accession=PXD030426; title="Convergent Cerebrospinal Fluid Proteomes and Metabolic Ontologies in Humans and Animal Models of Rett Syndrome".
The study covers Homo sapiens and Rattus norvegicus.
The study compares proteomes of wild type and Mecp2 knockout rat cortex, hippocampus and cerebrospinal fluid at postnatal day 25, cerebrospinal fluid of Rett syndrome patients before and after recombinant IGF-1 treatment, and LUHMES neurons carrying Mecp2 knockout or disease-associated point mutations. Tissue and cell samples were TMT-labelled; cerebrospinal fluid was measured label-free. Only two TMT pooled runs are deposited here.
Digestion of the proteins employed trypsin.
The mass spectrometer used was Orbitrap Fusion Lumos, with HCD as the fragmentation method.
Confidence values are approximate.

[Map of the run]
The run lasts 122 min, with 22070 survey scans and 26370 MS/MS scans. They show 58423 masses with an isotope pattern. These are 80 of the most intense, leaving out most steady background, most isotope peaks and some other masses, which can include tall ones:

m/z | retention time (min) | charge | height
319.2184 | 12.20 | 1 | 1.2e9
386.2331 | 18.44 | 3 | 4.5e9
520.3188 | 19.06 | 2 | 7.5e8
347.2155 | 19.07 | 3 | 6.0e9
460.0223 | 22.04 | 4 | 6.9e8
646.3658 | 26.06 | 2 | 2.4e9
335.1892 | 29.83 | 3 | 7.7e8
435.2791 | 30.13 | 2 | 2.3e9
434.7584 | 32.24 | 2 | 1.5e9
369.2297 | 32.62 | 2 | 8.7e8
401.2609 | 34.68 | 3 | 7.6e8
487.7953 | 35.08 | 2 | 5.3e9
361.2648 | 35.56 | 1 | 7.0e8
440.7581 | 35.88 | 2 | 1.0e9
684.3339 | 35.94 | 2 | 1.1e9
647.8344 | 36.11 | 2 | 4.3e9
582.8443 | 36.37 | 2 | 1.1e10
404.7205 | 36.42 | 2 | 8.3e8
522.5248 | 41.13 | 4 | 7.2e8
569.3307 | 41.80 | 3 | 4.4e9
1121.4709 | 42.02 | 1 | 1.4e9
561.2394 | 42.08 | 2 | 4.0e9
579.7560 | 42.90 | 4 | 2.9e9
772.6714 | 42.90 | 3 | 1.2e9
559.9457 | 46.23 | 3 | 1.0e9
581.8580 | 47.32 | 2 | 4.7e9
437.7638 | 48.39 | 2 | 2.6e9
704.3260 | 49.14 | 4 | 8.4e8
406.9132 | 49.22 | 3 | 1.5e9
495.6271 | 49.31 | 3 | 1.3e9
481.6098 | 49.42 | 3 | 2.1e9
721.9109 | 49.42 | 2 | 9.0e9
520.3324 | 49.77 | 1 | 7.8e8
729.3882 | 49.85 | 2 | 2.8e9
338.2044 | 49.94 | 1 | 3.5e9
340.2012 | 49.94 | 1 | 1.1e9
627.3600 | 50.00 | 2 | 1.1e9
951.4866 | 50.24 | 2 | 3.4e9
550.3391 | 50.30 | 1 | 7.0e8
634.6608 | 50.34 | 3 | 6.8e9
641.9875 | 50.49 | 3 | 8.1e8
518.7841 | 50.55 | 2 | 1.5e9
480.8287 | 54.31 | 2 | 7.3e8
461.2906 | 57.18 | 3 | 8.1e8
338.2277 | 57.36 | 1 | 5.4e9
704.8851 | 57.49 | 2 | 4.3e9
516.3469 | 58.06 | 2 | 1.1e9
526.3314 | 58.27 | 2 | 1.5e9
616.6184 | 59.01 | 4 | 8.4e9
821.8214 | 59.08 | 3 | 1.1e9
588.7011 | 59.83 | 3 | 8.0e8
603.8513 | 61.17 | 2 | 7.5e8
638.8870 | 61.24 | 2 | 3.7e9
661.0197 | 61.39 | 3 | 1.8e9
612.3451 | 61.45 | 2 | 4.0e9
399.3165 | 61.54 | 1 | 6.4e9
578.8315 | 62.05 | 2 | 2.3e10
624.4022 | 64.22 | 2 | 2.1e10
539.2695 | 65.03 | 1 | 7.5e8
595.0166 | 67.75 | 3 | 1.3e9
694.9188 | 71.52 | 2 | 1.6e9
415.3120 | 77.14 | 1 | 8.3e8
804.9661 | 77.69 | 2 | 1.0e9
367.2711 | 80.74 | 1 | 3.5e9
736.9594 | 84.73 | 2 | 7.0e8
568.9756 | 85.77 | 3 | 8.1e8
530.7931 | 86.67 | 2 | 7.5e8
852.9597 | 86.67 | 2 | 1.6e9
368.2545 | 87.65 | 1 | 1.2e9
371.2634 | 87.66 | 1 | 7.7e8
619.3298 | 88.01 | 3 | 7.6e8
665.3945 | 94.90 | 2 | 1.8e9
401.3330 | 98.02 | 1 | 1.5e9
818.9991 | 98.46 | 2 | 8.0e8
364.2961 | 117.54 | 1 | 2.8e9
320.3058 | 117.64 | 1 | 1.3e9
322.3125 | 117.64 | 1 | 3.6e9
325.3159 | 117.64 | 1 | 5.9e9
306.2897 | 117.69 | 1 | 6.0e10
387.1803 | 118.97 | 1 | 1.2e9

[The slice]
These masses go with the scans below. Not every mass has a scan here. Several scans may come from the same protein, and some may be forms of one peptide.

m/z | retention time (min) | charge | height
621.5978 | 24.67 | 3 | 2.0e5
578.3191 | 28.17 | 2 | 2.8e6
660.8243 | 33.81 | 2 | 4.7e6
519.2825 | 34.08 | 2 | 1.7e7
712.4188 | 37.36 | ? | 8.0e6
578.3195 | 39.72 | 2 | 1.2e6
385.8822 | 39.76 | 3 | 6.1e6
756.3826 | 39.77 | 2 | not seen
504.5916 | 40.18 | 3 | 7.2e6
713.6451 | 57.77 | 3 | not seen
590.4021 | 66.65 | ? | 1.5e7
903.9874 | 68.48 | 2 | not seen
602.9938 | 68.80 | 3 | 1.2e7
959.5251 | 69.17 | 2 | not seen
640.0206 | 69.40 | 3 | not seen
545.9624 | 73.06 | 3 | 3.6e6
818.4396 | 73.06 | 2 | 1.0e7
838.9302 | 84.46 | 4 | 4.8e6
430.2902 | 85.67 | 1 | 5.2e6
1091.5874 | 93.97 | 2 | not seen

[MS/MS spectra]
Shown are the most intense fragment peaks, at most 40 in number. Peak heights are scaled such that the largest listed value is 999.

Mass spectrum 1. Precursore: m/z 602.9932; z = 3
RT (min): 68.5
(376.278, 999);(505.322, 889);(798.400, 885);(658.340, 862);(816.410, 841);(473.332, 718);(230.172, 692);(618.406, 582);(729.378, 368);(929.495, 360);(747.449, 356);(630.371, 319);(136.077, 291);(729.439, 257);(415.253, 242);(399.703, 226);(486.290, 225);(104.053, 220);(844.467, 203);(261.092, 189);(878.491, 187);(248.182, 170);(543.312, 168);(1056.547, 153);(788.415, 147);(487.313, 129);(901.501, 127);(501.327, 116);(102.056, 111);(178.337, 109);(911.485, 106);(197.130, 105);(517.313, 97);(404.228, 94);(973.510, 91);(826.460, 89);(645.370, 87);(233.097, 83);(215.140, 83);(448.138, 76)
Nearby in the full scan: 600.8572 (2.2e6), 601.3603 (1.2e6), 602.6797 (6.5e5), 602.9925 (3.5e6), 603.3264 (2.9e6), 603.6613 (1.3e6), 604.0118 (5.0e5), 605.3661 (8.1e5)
Rank 1: [+229.1629]-GQAGDASLMELEK[+229.1629]
Estimated probability: 99%
Peak assignments:
ion	m/z
y1 +K[+229.1629]	376.278
y2 +E	505.322
y3 +L	618.406
y4 +E	747.449
y5 +M	878.491
b2 +[+229.1629]-GQ	415.253
b3 +A	486.290
b4 +G	543.312
b5 +D	658.340
b6 +A	729.378
b7 +S	816.410
b8 +L	929.495
y2-H2O	487.313
y4-H2O	729.439
b7-H2O	798.400
b8-H2O	911.485
a7	788.415
a8	901.501
int. ME-CO	233.097
int. ME	261.092
imm E	102.056
imm M	104.053
tag ion	230.172

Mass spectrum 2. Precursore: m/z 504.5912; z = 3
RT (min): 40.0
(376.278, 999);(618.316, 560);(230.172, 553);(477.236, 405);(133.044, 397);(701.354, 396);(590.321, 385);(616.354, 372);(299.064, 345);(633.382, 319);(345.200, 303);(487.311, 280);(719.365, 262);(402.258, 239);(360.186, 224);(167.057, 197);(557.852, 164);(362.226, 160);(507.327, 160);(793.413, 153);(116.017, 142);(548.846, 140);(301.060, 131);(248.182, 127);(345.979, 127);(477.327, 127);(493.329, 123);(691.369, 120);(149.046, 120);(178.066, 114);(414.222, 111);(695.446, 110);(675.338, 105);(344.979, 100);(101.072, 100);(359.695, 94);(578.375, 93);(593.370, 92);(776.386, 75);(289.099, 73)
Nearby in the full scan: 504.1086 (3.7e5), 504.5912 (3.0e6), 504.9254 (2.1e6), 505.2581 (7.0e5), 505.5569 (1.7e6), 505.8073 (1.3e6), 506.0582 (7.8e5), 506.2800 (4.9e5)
Rank 1: [+229.1629]-DC[+57.0215]LTC[+57.0215]QEK[+229.1629]
Estimated probability: 99%
Peak assignments:
ion	m/z
y1 +K[+229.1629]	376.278
y3 +QE	633.382
y4 +C[+57.0215]	793.413
b1 +[+229.1629]-D	345.200
b3 +C[+57.0215]L	618.316
b4 +T	719.365
y2-H2O	487.311
y3-NH3	616.354
y4-NH3	776.386
b4-H2O	701.354
a2	477.236
a3	590.321
a4	691.369
int. C[+57.0215]Q	289.099
imm Q	101.072
imm C(cam)	133.044
tag ion	230.172

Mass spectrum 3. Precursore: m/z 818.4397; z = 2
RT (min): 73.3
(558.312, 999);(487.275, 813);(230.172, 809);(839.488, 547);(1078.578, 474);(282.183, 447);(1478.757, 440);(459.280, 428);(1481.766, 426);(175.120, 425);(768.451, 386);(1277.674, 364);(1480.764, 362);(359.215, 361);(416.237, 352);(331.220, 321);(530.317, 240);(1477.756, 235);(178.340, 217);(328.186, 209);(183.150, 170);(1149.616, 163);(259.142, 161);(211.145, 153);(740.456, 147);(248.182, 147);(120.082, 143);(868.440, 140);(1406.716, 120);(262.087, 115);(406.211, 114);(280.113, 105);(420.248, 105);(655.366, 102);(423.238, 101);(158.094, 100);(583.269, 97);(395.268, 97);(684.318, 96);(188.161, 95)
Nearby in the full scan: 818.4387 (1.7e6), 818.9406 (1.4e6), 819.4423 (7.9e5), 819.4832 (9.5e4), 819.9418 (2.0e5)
Rank 1: [+229.1629]-EGAAPIAITC[+57.0215]FTR
Estimated probability: 99%
Peak assignments:
ion	m/z
y1 +R	175.120
y3 +FT	423.238
y4 +C[+57.0215]	583.269
y5 +T	684.318
y7 +AI	868.440
y9 +PI	1078.578
y10 +A	1149.616
y12 +GA	1277.674
b1 +[+229.1629]-E	359.215
b2 +G	416.237
b3 +A	487.275
b4 +A	558.312
b5 +P	655.366
b6 +I	768.451
b7 +A	839.488
y1-NH3	158.094
y2-NH3	259.142
y3-NH3	406.211
a1	331.220
a3	459.280
a4	530.317
a6	740.456
int. PI-CO	183.150
int. PI	211.145
int. TC[+57.0215]	262.087
int. API	282.183
int. PIAI	395.268
imm F	120.082
tag ion	230.172

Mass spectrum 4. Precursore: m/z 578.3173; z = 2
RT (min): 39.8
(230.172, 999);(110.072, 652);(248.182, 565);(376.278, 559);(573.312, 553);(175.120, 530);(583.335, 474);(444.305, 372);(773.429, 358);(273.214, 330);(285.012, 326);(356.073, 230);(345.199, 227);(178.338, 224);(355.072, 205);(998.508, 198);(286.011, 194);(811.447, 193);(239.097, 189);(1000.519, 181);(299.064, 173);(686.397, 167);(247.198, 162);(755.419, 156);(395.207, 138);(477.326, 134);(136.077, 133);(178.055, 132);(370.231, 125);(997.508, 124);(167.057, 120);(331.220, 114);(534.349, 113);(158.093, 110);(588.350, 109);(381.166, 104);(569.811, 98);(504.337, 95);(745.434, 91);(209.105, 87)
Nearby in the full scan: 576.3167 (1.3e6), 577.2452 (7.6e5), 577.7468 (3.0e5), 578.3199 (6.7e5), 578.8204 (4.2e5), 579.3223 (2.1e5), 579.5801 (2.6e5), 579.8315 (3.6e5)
Rank 1: [+229.1629]-DLDLSHAR
Estimated probability: 99%
Peak assignments:
ion	m/z
y1 +R	175.120
y5	583.335
y7 +LD	811.447
b1 +[+229.1629]-D	345.199
b3 +LD	573.312
b4 +L	686.397
b5 +S	773.429
y1-NH3	158.093
b5-H2O	755.419
a5	745.434
precursor-NH3^2	569.811
imm H	110.072
tag ion	230.172

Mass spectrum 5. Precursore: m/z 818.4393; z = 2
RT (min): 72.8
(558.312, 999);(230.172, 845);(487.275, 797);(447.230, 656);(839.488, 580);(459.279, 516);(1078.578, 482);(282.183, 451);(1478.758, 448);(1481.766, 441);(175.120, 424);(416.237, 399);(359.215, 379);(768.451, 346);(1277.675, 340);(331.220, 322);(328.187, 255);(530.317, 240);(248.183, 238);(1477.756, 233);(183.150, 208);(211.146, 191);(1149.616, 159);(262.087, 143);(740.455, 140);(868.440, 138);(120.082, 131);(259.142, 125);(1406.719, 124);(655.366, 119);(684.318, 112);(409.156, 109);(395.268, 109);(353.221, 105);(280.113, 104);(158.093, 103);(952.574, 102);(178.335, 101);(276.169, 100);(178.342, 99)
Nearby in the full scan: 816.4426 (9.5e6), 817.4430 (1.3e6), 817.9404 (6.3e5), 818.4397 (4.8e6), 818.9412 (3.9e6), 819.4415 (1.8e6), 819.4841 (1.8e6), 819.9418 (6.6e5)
Same precursor as scan 3 and at about the same time. Recurring here: that scan's b6, b7, y1, y5, y7, y9, y10 and y12.
Rank 1: [+229.1629]-EGAAPIAITC[+57.0215]FTR
Estimated probability: 99%
Peak assignments:
ion	m/z
y1 +R	175.120
y2 +T	276.169
y5 +TC[+57.0215]F	684.318
y7 +AI	868.440
y9 +PI	1078.578
y10 +A	1149.616
y12 +GA	1277.675
b1 +[+229.1629]-E	359.215
b2 +G	416.237
b3 +A	487.275
b4 +A	558.312
b5 +P	655.366
b6 +I	768.451
b7 +A	839.488
b8 +I	952.574
y1-NH3	158.093
y2-NH3	259.142
a1	331.220
a3	459.279
a4	530.317
a6	740.455
int. PI-CO	183.150
int. PI	211.146
int. TC[+57.0215]	262.087
int. API	282.183
int. AAPI	353.221
int. PIAI	395.268
int. TC[+57.0215]F	409.156
imm F	120.082
tag ion	230.172

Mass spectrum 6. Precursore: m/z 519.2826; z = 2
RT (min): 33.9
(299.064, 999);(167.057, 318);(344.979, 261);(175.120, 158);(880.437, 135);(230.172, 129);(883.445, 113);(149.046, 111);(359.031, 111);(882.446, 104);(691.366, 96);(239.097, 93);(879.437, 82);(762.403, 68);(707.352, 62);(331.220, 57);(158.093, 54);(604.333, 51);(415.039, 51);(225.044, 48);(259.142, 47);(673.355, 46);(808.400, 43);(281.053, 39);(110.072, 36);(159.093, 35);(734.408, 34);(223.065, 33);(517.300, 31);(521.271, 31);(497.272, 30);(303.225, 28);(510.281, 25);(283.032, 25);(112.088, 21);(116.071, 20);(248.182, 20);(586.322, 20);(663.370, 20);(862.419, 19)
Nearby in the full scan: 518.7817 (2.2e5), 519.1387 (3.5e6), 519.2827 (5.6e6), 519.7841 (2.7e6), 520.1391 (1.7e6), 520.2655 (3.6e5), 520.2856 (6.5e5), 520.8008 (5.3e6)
Rank 1: [+229.1629]-TWSSATR
Estimated probability: 99%
Peak assignments:
ion	m/z
y1 +R	175.120
y5	521.271
y6 +W	707.352
b1 +[+229.1629]-T	331.220
b2 +W	517.300
b3 +S	604.333
b4 +S	691.366
b5 +A	762.403
y1-NH3	158.093
y2-NH3	259.142
b3-H2O	586.322
b4-H2O	673.355
a1	303.225
a4	663.370
a5	734.408
precursor-H2O^2	510.281
imm R-NH3	112.088
imm W	159.093
tag ion	230.172

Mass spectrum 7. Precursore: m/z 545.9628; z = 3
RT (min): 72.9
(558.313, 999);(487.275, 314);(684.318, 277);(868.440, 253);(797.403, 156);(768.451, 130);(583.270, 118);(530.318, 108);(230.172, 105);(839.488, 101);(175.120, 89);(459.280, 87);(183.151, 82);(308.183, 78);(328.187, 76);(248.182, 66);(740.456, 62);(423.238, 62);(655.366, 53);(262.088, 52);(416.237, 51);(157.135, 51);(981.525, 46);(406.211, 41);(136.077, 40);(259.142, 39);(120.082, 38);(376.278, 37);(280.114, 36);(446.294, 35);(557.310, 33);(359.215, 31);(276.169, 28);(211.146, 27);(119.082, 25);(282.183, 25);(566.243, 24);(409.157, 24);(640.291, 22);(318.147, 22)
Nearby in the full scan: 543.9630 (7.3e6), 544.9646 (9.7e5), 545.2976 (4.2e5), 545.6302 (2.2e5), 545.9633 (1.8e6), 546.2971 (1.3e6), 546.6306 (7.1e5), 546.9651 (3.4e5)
Same neutral mass as scan 3, at another charge and at about the same time. Recurring here: scan 3's b5, b6, b7, y1, y3, y4, y5 and y7.
Rank 1: [+229.1629]-EGAAPIAITC[+57.0215]FTR
Estimated probability: 99%
Peak assignments:
ion	m/z
y1 +R	175.120
y2 +T	276.169
y3 +F	423.238
y4 +C[+57.0215]	583.270
y5 +T	684.318
y6 +I	797.403
y7 +A	868.440
y8 +I	981.525
b1 +[+229.1629]-E	359.215
b2 +G	416.237
b3 +A	487.275
b4 +A	558.313
b5 +P	655.366
b6 +I	768.451
b7 +A	839.488
y2-NH3	259.142
y3-NH3	406.211
y4-NH3	566.243
a3	459.280
a4	530.318
a6	740.456
int. PI-CO	183.151
int. PI	211.146
int. TC[+57.0215]	262.088
int. API	282.183
int. TC[+57.0215]F	409.157
imm F	120.082
tag ion	230.172

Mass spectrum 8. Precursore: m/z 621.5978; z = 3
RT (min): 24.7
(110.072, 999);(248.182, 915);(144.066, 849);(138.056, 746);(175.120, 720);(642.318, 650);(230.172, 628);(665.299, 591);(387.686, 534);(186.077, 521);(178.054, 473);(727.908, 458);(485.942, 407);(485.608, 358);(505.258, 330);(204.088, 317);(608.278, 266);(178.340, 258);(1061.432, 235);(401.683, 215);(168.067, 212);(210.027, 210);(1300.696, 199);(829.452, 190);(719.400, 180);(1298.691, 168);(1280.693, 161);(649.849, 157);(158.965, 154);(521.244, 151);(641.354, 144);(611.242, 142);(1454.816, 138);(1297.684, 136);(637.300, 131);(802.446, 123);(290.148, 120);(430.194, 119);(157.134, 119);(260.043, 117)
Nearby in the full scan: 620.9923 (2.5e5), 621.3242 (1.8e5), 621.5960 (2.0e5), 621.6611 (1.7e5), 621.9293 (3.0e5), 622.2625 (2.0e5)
Rank 1: [+229.1629]-MC[+57.0215]SGHGSC[+57.0215]DHGIC[+57.0215]R
Estimated probability: 99%
Peak assignments:
ion	m/z
y1 +R	175.120
y4 +GIC[+57.0215]	505.258
y5 +H	642.318
y9	1061.432
b2 +[+229.1629]-MC[+57.0215]	521.244
b3 +S	608.278
b4 +G	665.299
b5^2 +H	401.683
b6^2 +G	430.194
b9^2 +SC[+57.0215]D	611.242
a4	637.300
imm H	110.072
tag ion	230.172

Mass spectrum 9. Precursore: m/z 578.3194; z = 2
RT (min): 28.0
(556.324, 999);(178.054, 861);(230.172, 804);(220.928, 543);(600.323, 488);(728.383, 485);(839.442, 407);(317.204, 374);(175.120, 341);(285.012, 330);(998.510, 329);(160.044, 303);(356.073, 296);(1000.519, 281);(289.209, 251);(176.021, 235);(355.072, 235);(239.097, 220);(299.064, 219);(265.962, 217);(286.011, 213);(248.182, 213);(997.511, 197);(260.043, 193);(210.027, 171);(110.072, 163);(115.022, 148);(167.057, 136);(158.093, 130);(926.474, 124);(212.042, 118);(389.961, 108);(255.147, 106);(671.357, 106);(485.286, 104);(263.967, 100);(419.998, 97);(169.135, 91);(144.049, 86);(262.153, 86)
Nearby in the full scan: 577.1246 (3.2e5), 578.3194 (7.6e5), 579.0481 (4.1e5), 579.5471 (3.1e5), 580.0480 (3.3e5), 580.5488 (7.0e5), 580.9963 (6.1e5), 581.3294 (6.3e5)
Rank 1: [+229.1629]-SPADAGPVGR
Estimated probability: 99%
Peak assignments:
ion	m/z
y1 +R	175.120
y6	556.324
y9 +PAD	839.442
b1 +[+229.1629]-S	317.204
b4 +PAD	600.323
b5 +A	671.357
b6 +G	728.383
y1-NH3	158.093
a1	289.209
tag ion	230.172

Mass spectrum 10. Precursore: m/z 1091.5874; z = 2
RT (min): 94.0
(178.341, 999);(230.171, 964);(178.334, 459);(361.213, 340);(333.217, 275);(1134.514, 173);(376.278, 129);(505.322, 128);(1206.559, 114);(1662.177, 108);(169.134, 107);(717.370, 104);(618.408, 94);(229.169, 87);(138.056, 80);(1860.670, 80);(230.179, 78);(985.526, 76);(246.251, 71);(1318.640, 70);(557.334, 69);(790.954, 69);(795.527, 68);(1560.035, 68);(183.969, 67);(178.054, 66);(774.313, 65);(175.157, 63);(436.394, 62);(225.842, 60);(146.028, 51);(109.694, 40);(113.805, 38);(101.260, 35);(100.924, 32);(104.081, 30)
Rank 1: [+229.1629]-MPVC[+57.0215]GSTGDALVFIEK[+229.1629]
Estimated probability: 99%
Peak assignments:
ion	m/z
y1 +K[+229.1629]	376.278
y2 +E	505.322
y3 +I	618.408
b1 +[+229.1629]-M	361.213
b3 +PV	557.334
b4 +C[+57.0215]	717.370
b9	1134.514
b11 +AL	1318.640
a1	333.217
tag ion	230.171

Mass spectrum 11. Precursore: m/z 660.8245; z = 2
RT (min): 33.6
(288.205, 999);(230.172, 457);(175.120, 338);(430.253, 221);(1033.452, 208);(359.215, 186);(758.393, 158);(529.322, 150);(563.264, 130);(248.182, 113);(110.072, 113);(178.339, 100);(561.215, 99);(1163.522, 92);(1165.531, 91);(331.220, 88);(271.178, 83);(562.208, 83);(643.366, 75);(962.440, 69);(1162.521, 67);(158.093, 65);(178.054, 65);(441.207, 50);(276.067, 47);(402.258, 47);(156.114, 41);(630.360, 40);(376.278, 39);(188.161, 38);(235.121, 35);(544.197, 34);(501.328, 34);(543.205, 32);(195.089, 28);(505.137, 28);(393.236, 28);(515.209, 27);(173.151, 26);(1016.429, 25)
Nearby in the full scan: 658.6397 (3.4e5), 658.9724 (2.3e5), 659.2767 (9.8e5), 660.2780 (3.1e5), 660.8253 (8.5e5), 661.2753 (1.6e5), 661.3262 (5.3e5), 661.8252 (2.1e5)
Rank 1: [+229.1629]-EAVNDC[+57.0215]DIR
Estimated probability: 99%
Peak assignments:
ion	m/z
y1 +R	175.120
y2 +I	288.205
y4 +C[+57.0215]D	563.264
y8	962.440
b1 +[+229.1629]-E	359.215
b2 +A	430.253
b3 +V	529.322
b4 +N	643.366
b5 +D	758.393
b7 +C[+57.0215]D	1033.452
y1-NH3	158.093
y2-NH3	271.178
b7-NH3	1016.429
a1	331.220
a2	402.258
a3	501.328
int. DC[+57.0215]	276.067
int. NDC[+57.0215]D	505.137
tag ion	230.172

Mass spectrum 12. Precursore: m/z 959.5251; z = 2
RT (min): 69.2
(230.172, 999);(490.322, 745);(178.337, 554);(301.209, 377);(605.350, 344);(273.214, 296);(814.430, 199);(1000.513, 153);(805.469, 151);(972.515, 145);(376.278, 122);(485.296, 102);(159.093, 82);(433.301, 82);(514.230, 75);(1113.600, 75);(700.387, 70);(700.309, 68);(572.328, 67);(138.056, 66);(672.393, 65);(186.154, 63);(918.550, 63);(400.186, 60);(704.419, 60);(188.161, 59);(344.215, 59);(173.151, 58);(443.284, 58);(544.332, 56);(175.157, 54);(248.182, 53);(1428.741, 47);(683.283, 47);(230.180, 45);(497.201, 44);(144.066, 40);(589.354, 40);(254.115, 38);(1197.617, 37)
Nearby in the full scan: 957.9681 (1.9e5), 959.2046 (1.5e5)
Rank 1: [+229.1629]-APSSQNWLTVN[+0.9840]GGK[+229.1629]
Estimated probability: 99%
Peak assignments:
ion	m/z
y1 +K[+229.1629]	376.278
y2 +G	433.301
y3 +G	490.322
y4 +N[+0.9840]	605.350
y5 +V	704.419
y6 +T	805.469
y7 +L	918.550
b1 +[+229.1629]-A	301.209
b3 +PS	485.296
b4 +S	572.328
b5 +Q	700.387
b6 +N	814.430
b7 +W	1000.513
b8 +L	1113.600
b11 +TVN[+0.9840]	1428.741
b9-NH3	1197.617
a1	273.214
a4	544.332
a5	672.393
a7	972.515
int. PSSQ	400.186
int. PSSQN	514.230
int. PSSQNW	700.309
imm W	159.093
tag ion	230.172

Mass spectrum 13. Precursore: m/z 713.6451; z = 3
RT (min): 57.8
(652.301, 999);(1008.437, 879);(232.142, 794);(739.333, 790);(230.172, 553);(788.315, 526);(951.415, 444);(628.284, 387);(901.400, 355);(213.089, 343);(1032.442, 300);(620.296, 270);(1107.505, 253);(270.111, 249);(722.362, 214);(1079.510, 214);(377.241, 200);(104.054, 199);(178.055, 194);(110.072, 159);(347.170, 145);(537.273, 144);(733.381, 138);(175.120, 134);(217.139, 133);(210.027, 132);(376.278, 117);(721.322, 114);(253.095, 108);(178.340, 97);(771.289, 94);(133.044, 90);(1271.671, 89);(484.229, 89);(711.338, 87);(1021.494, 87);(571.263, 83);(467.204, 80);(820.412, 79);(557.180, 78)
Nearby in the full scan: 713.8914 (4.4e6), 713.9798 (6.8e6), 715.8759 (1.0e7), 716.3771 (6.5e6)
Rank 1: [+229.1629]-FC[+57.0215]DSPDGVMLC[+57.0215]GSHDGR
Estimated probability: 99%
Peak assignments:
ion	m/z
y1 +R	175.120
y2 +G	232.142
y3 +D	347.170
y4 +H	484.229
y5 +S	571.263
y6 +G	628.284
y7 +C[+57.0215]	788.315
y8 +L	901.400
y9 +M	1032.442
b1 +[+229.1629]-F	377.241
b2 +C[+57.0215]	537.273
b3 +D	652.301
b4 +S	739.333
b6 +PD	951.415
b7 +G	1008.437
b8 +V	1107.505
y4-NH3	467.204
y7-NH3	771.289
b4-H2O	721.322
a4	711.338
a8	1079.510
int. PD	213.089
int. HD	253.095
int. PDG	270.111
imm M	104.054
imm H	110.072
imm C(cam)	133.044
tag ion	230.172

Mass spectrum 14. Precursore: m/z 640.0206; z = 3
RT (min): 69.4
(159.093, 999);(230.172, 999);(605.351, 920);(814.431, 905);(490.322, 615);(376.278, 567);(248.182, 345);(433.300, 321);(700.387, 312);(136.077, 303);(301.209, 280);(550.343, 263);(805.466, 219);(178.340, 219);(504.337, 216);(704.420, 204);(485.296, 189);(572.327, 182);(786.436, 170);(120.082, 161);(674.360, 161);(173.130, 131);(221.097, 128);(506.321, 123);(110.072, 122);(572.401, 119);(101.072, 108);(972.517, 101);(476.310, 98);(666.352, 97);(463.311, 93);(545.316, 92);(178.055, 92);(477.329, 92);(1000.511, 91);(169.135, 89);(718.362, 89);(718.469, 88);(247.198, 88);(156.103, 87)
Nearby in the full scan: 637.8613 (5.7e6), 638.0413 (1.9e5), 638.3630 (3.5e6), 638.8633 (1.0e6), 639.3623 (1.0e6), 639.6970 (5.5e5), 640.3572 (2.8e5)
The same neutral mass as scan 12, at another charge and at about the same time. Recurring here: that scan's b6, b7, y1, y2, y3, y4, y5 and y6.
Rank 1: [+229.1629]-APSSQNWLTVN[+0.9840]GGK[+229.1629]
Estimated probability: 99%
Peak assignments:
ion	m/z
y1 +K[+229.1629]	376.278
y2 +G	433.300
y3 +G	490.322
y4 +N[+0.9840]	605.351
y5 +V	704.420
y6 +T	805.466
b1 +[+229.1629]-A	301.209
b3 +PS	485.296
b4 +S	572.327
b5 +Q	700.387
b6 +N	814.431
b7 +W	1000.511
a6	786.436
a7	972.517
imm Q	101.072
imm W	159.093
tag ion	230.172

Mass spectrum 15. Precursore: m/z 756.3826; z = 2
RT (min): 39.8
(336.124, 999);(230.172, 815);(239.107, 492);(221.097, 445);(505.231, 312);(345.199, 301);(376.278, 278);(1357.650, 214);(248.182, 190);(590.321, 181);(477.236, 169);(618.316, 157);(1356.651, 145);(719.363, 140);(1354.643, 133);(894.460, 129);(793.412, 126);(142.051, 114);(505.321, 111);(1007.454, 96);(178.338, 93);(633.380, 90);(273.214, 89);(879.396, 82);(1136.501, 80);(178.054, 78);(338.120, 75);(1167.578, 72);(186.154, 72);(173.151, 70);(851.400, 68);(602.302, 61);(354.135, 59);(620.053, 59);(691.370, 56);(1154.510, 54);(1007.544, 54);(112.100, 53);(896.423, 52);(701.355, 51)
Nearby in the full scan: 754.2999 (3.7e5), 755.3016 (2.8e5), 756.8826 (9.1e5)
The same neutral mass as scan 2, in a different charge state and at about the same time. Shared peaks include that scan's b1, b3, b4, y1, y3 and y4.
Rank 1: [+229.1629]-DC[+57.0215]LTC[+57.0215]QEK[+229.1629]
Estimated probability: 99%
Peak assignments:
ion	m/z
y1 +K[+229.1629]	376.278
y2 +E	505.321
y3 +Q	633.380
y4 +C[+57.0215]	793.412
y5 +T	894.460
y6 +L	1007.544
y7 +C[+57.0215]	1167.578
b1 +[+229.1629]-D	345.199
b2 +C[+57.0215]	505.231
b3 +L	618.316
b4 +T	719.363
b5 +C[+57.0215]	879.396
b6 +Q	1007.454
b7 +E	1136.501
b4-H2O	701.355
a2	477.236
a3	590.321
a4	691.370
a5	851.400
tag ion	230.172

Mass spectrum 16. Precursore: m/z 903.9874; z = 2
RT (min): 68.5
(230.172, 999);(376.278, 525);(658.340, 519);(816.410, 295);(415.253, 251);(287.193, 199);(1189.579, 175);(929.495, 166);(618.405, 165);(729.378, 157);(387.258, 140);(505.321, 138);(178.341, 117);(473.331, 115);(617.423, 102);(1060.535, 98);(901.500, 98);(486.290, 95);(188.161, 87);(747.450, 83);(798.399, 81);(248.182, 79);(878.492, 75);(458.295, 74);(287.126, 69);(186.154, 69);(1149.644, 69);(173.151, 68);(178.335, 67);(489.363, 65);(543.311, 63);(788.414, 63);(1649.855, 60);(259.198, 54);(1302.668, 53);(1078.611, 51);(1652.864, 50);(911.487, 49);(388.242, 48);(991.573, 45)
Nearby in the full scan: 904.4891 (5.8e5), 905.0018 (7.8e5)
The same neutral mass as scan 1, in a different charge state and at about the same time. Recurring here: scan 1's b6, b7, b8, y1, y2, y3, y4 and y5.
Rank 1: [+229.1629]-GQAGDASLMELEK[+229.1629]
Estimated probability: 99%
Peak assignments:
ion	m/z
y1 +K[+229.1629]	376.278
y2 +E	505.321
y3 +L	618.405
y4 +E	747.450
y5 +M	878.492
y6 +L	991.573
y7 +S	1078.611
y8 +A	1149.644
b1 +[+229.1629]-G	287.193
b2 +Q	415.253
b3 +A	486.290
b4 +G	543.311
b5 +D	658.340
b6 +A	729.378
b7 +S	816.410
b8 +L	929.495
b9 +M	1060.535
b10 +E	1189.579
b11 +L	1302.668
b7-H2O	798.399
b8-H2O	911.487
a1	259.198
a2	387.258
a3	458.295
a7	788.414
a8	901.500
tag ion	230.172

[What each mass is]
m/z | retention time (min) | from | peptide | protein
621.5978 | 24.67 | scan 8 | [+229.1629]-MC[+57.0215]SGHGSC[+57.0215]DHGIC[+57.0215]R | RELN
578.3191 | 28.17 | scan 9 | [+229.1629]-SPADAGPVGR | RELN
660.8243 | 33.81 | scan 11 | [+229.1629]-EAVNDC[+57.0215]DIR | ADAM22
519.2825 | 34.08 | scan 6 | [+229.1629]-TWSSATR | RELN
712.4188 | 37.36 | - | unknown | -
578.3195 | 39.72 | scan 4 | [+229.1629]-DLDLSHAR | RELN
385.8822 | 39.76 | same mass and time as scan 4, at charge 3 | [+229.1629]-DLDLSHAR | RELN
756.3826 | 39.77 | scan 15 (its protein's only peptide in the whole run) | [+229.1629]-DC[+57.0215]LTC[+57.0215]QEK[+229.1629] | PNOC (rests on one peptide)
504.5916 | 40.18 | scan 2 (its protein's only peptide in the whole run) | [+229.1629]-DC[+57.0215]LTC[+57.0215]QEK[+229.1629] | PNOC (rests on one peptide)
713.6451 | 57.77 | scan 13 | [+229.1629]-FC[+57.0215]DSPDGVMLC[+57.0215]GSHDGR | RELN
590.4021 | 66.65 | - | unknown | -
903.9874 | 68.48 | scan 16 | [+229.1629]-GQAGDASLMELEK[+229.1629] | ADAM22
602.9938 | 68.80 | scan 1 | [+229.1629]-GQAGDASLMELEK[+229.1629] | ADAM22
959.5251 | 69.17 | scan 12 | [+229.1629]-APSSQNWLTVN[+0.9840]GGK[+229.1629] | RELN
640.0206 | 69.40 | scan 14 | [+229.1629]-APSSQNWLTVN[+0.9840]GGK[+229.1629] | RELN
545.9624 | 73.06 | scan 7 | [+229.1629]-EGAAPIAITC[+57.0215]FTR | COCH
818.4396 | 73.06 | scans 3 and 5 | [+229.1629]-EGAAPIAITC[+57.0215]FTR | COCH
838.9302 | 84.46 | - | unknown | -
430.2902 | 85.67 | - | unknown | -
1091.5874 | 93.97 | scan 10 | [+229.1629]-MPVC[+57.0215]GSTGDALVFIEK[+229.1629] | RELN

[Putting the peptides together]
- Scans 1, 11 and 16: 2 peptides of Disintegrin and metalloproteinase domain-containing protein 22 (ADAM22, Q9P0K1, Homo sapiens). These scans cover residues 26-38 and 505-513 of its 906 residues.
- Scans 4, 6, 8, 9, 10, 12, 13 and 14: 7 peptides of Reelin (RELN, P78509, Homo sapiens). These scans cover residues 1002-1008, 1036-1049, 2217-2224, 2344-2359, 2525-2538, 2685-2694 and 2722-2738 of its 3460 residues.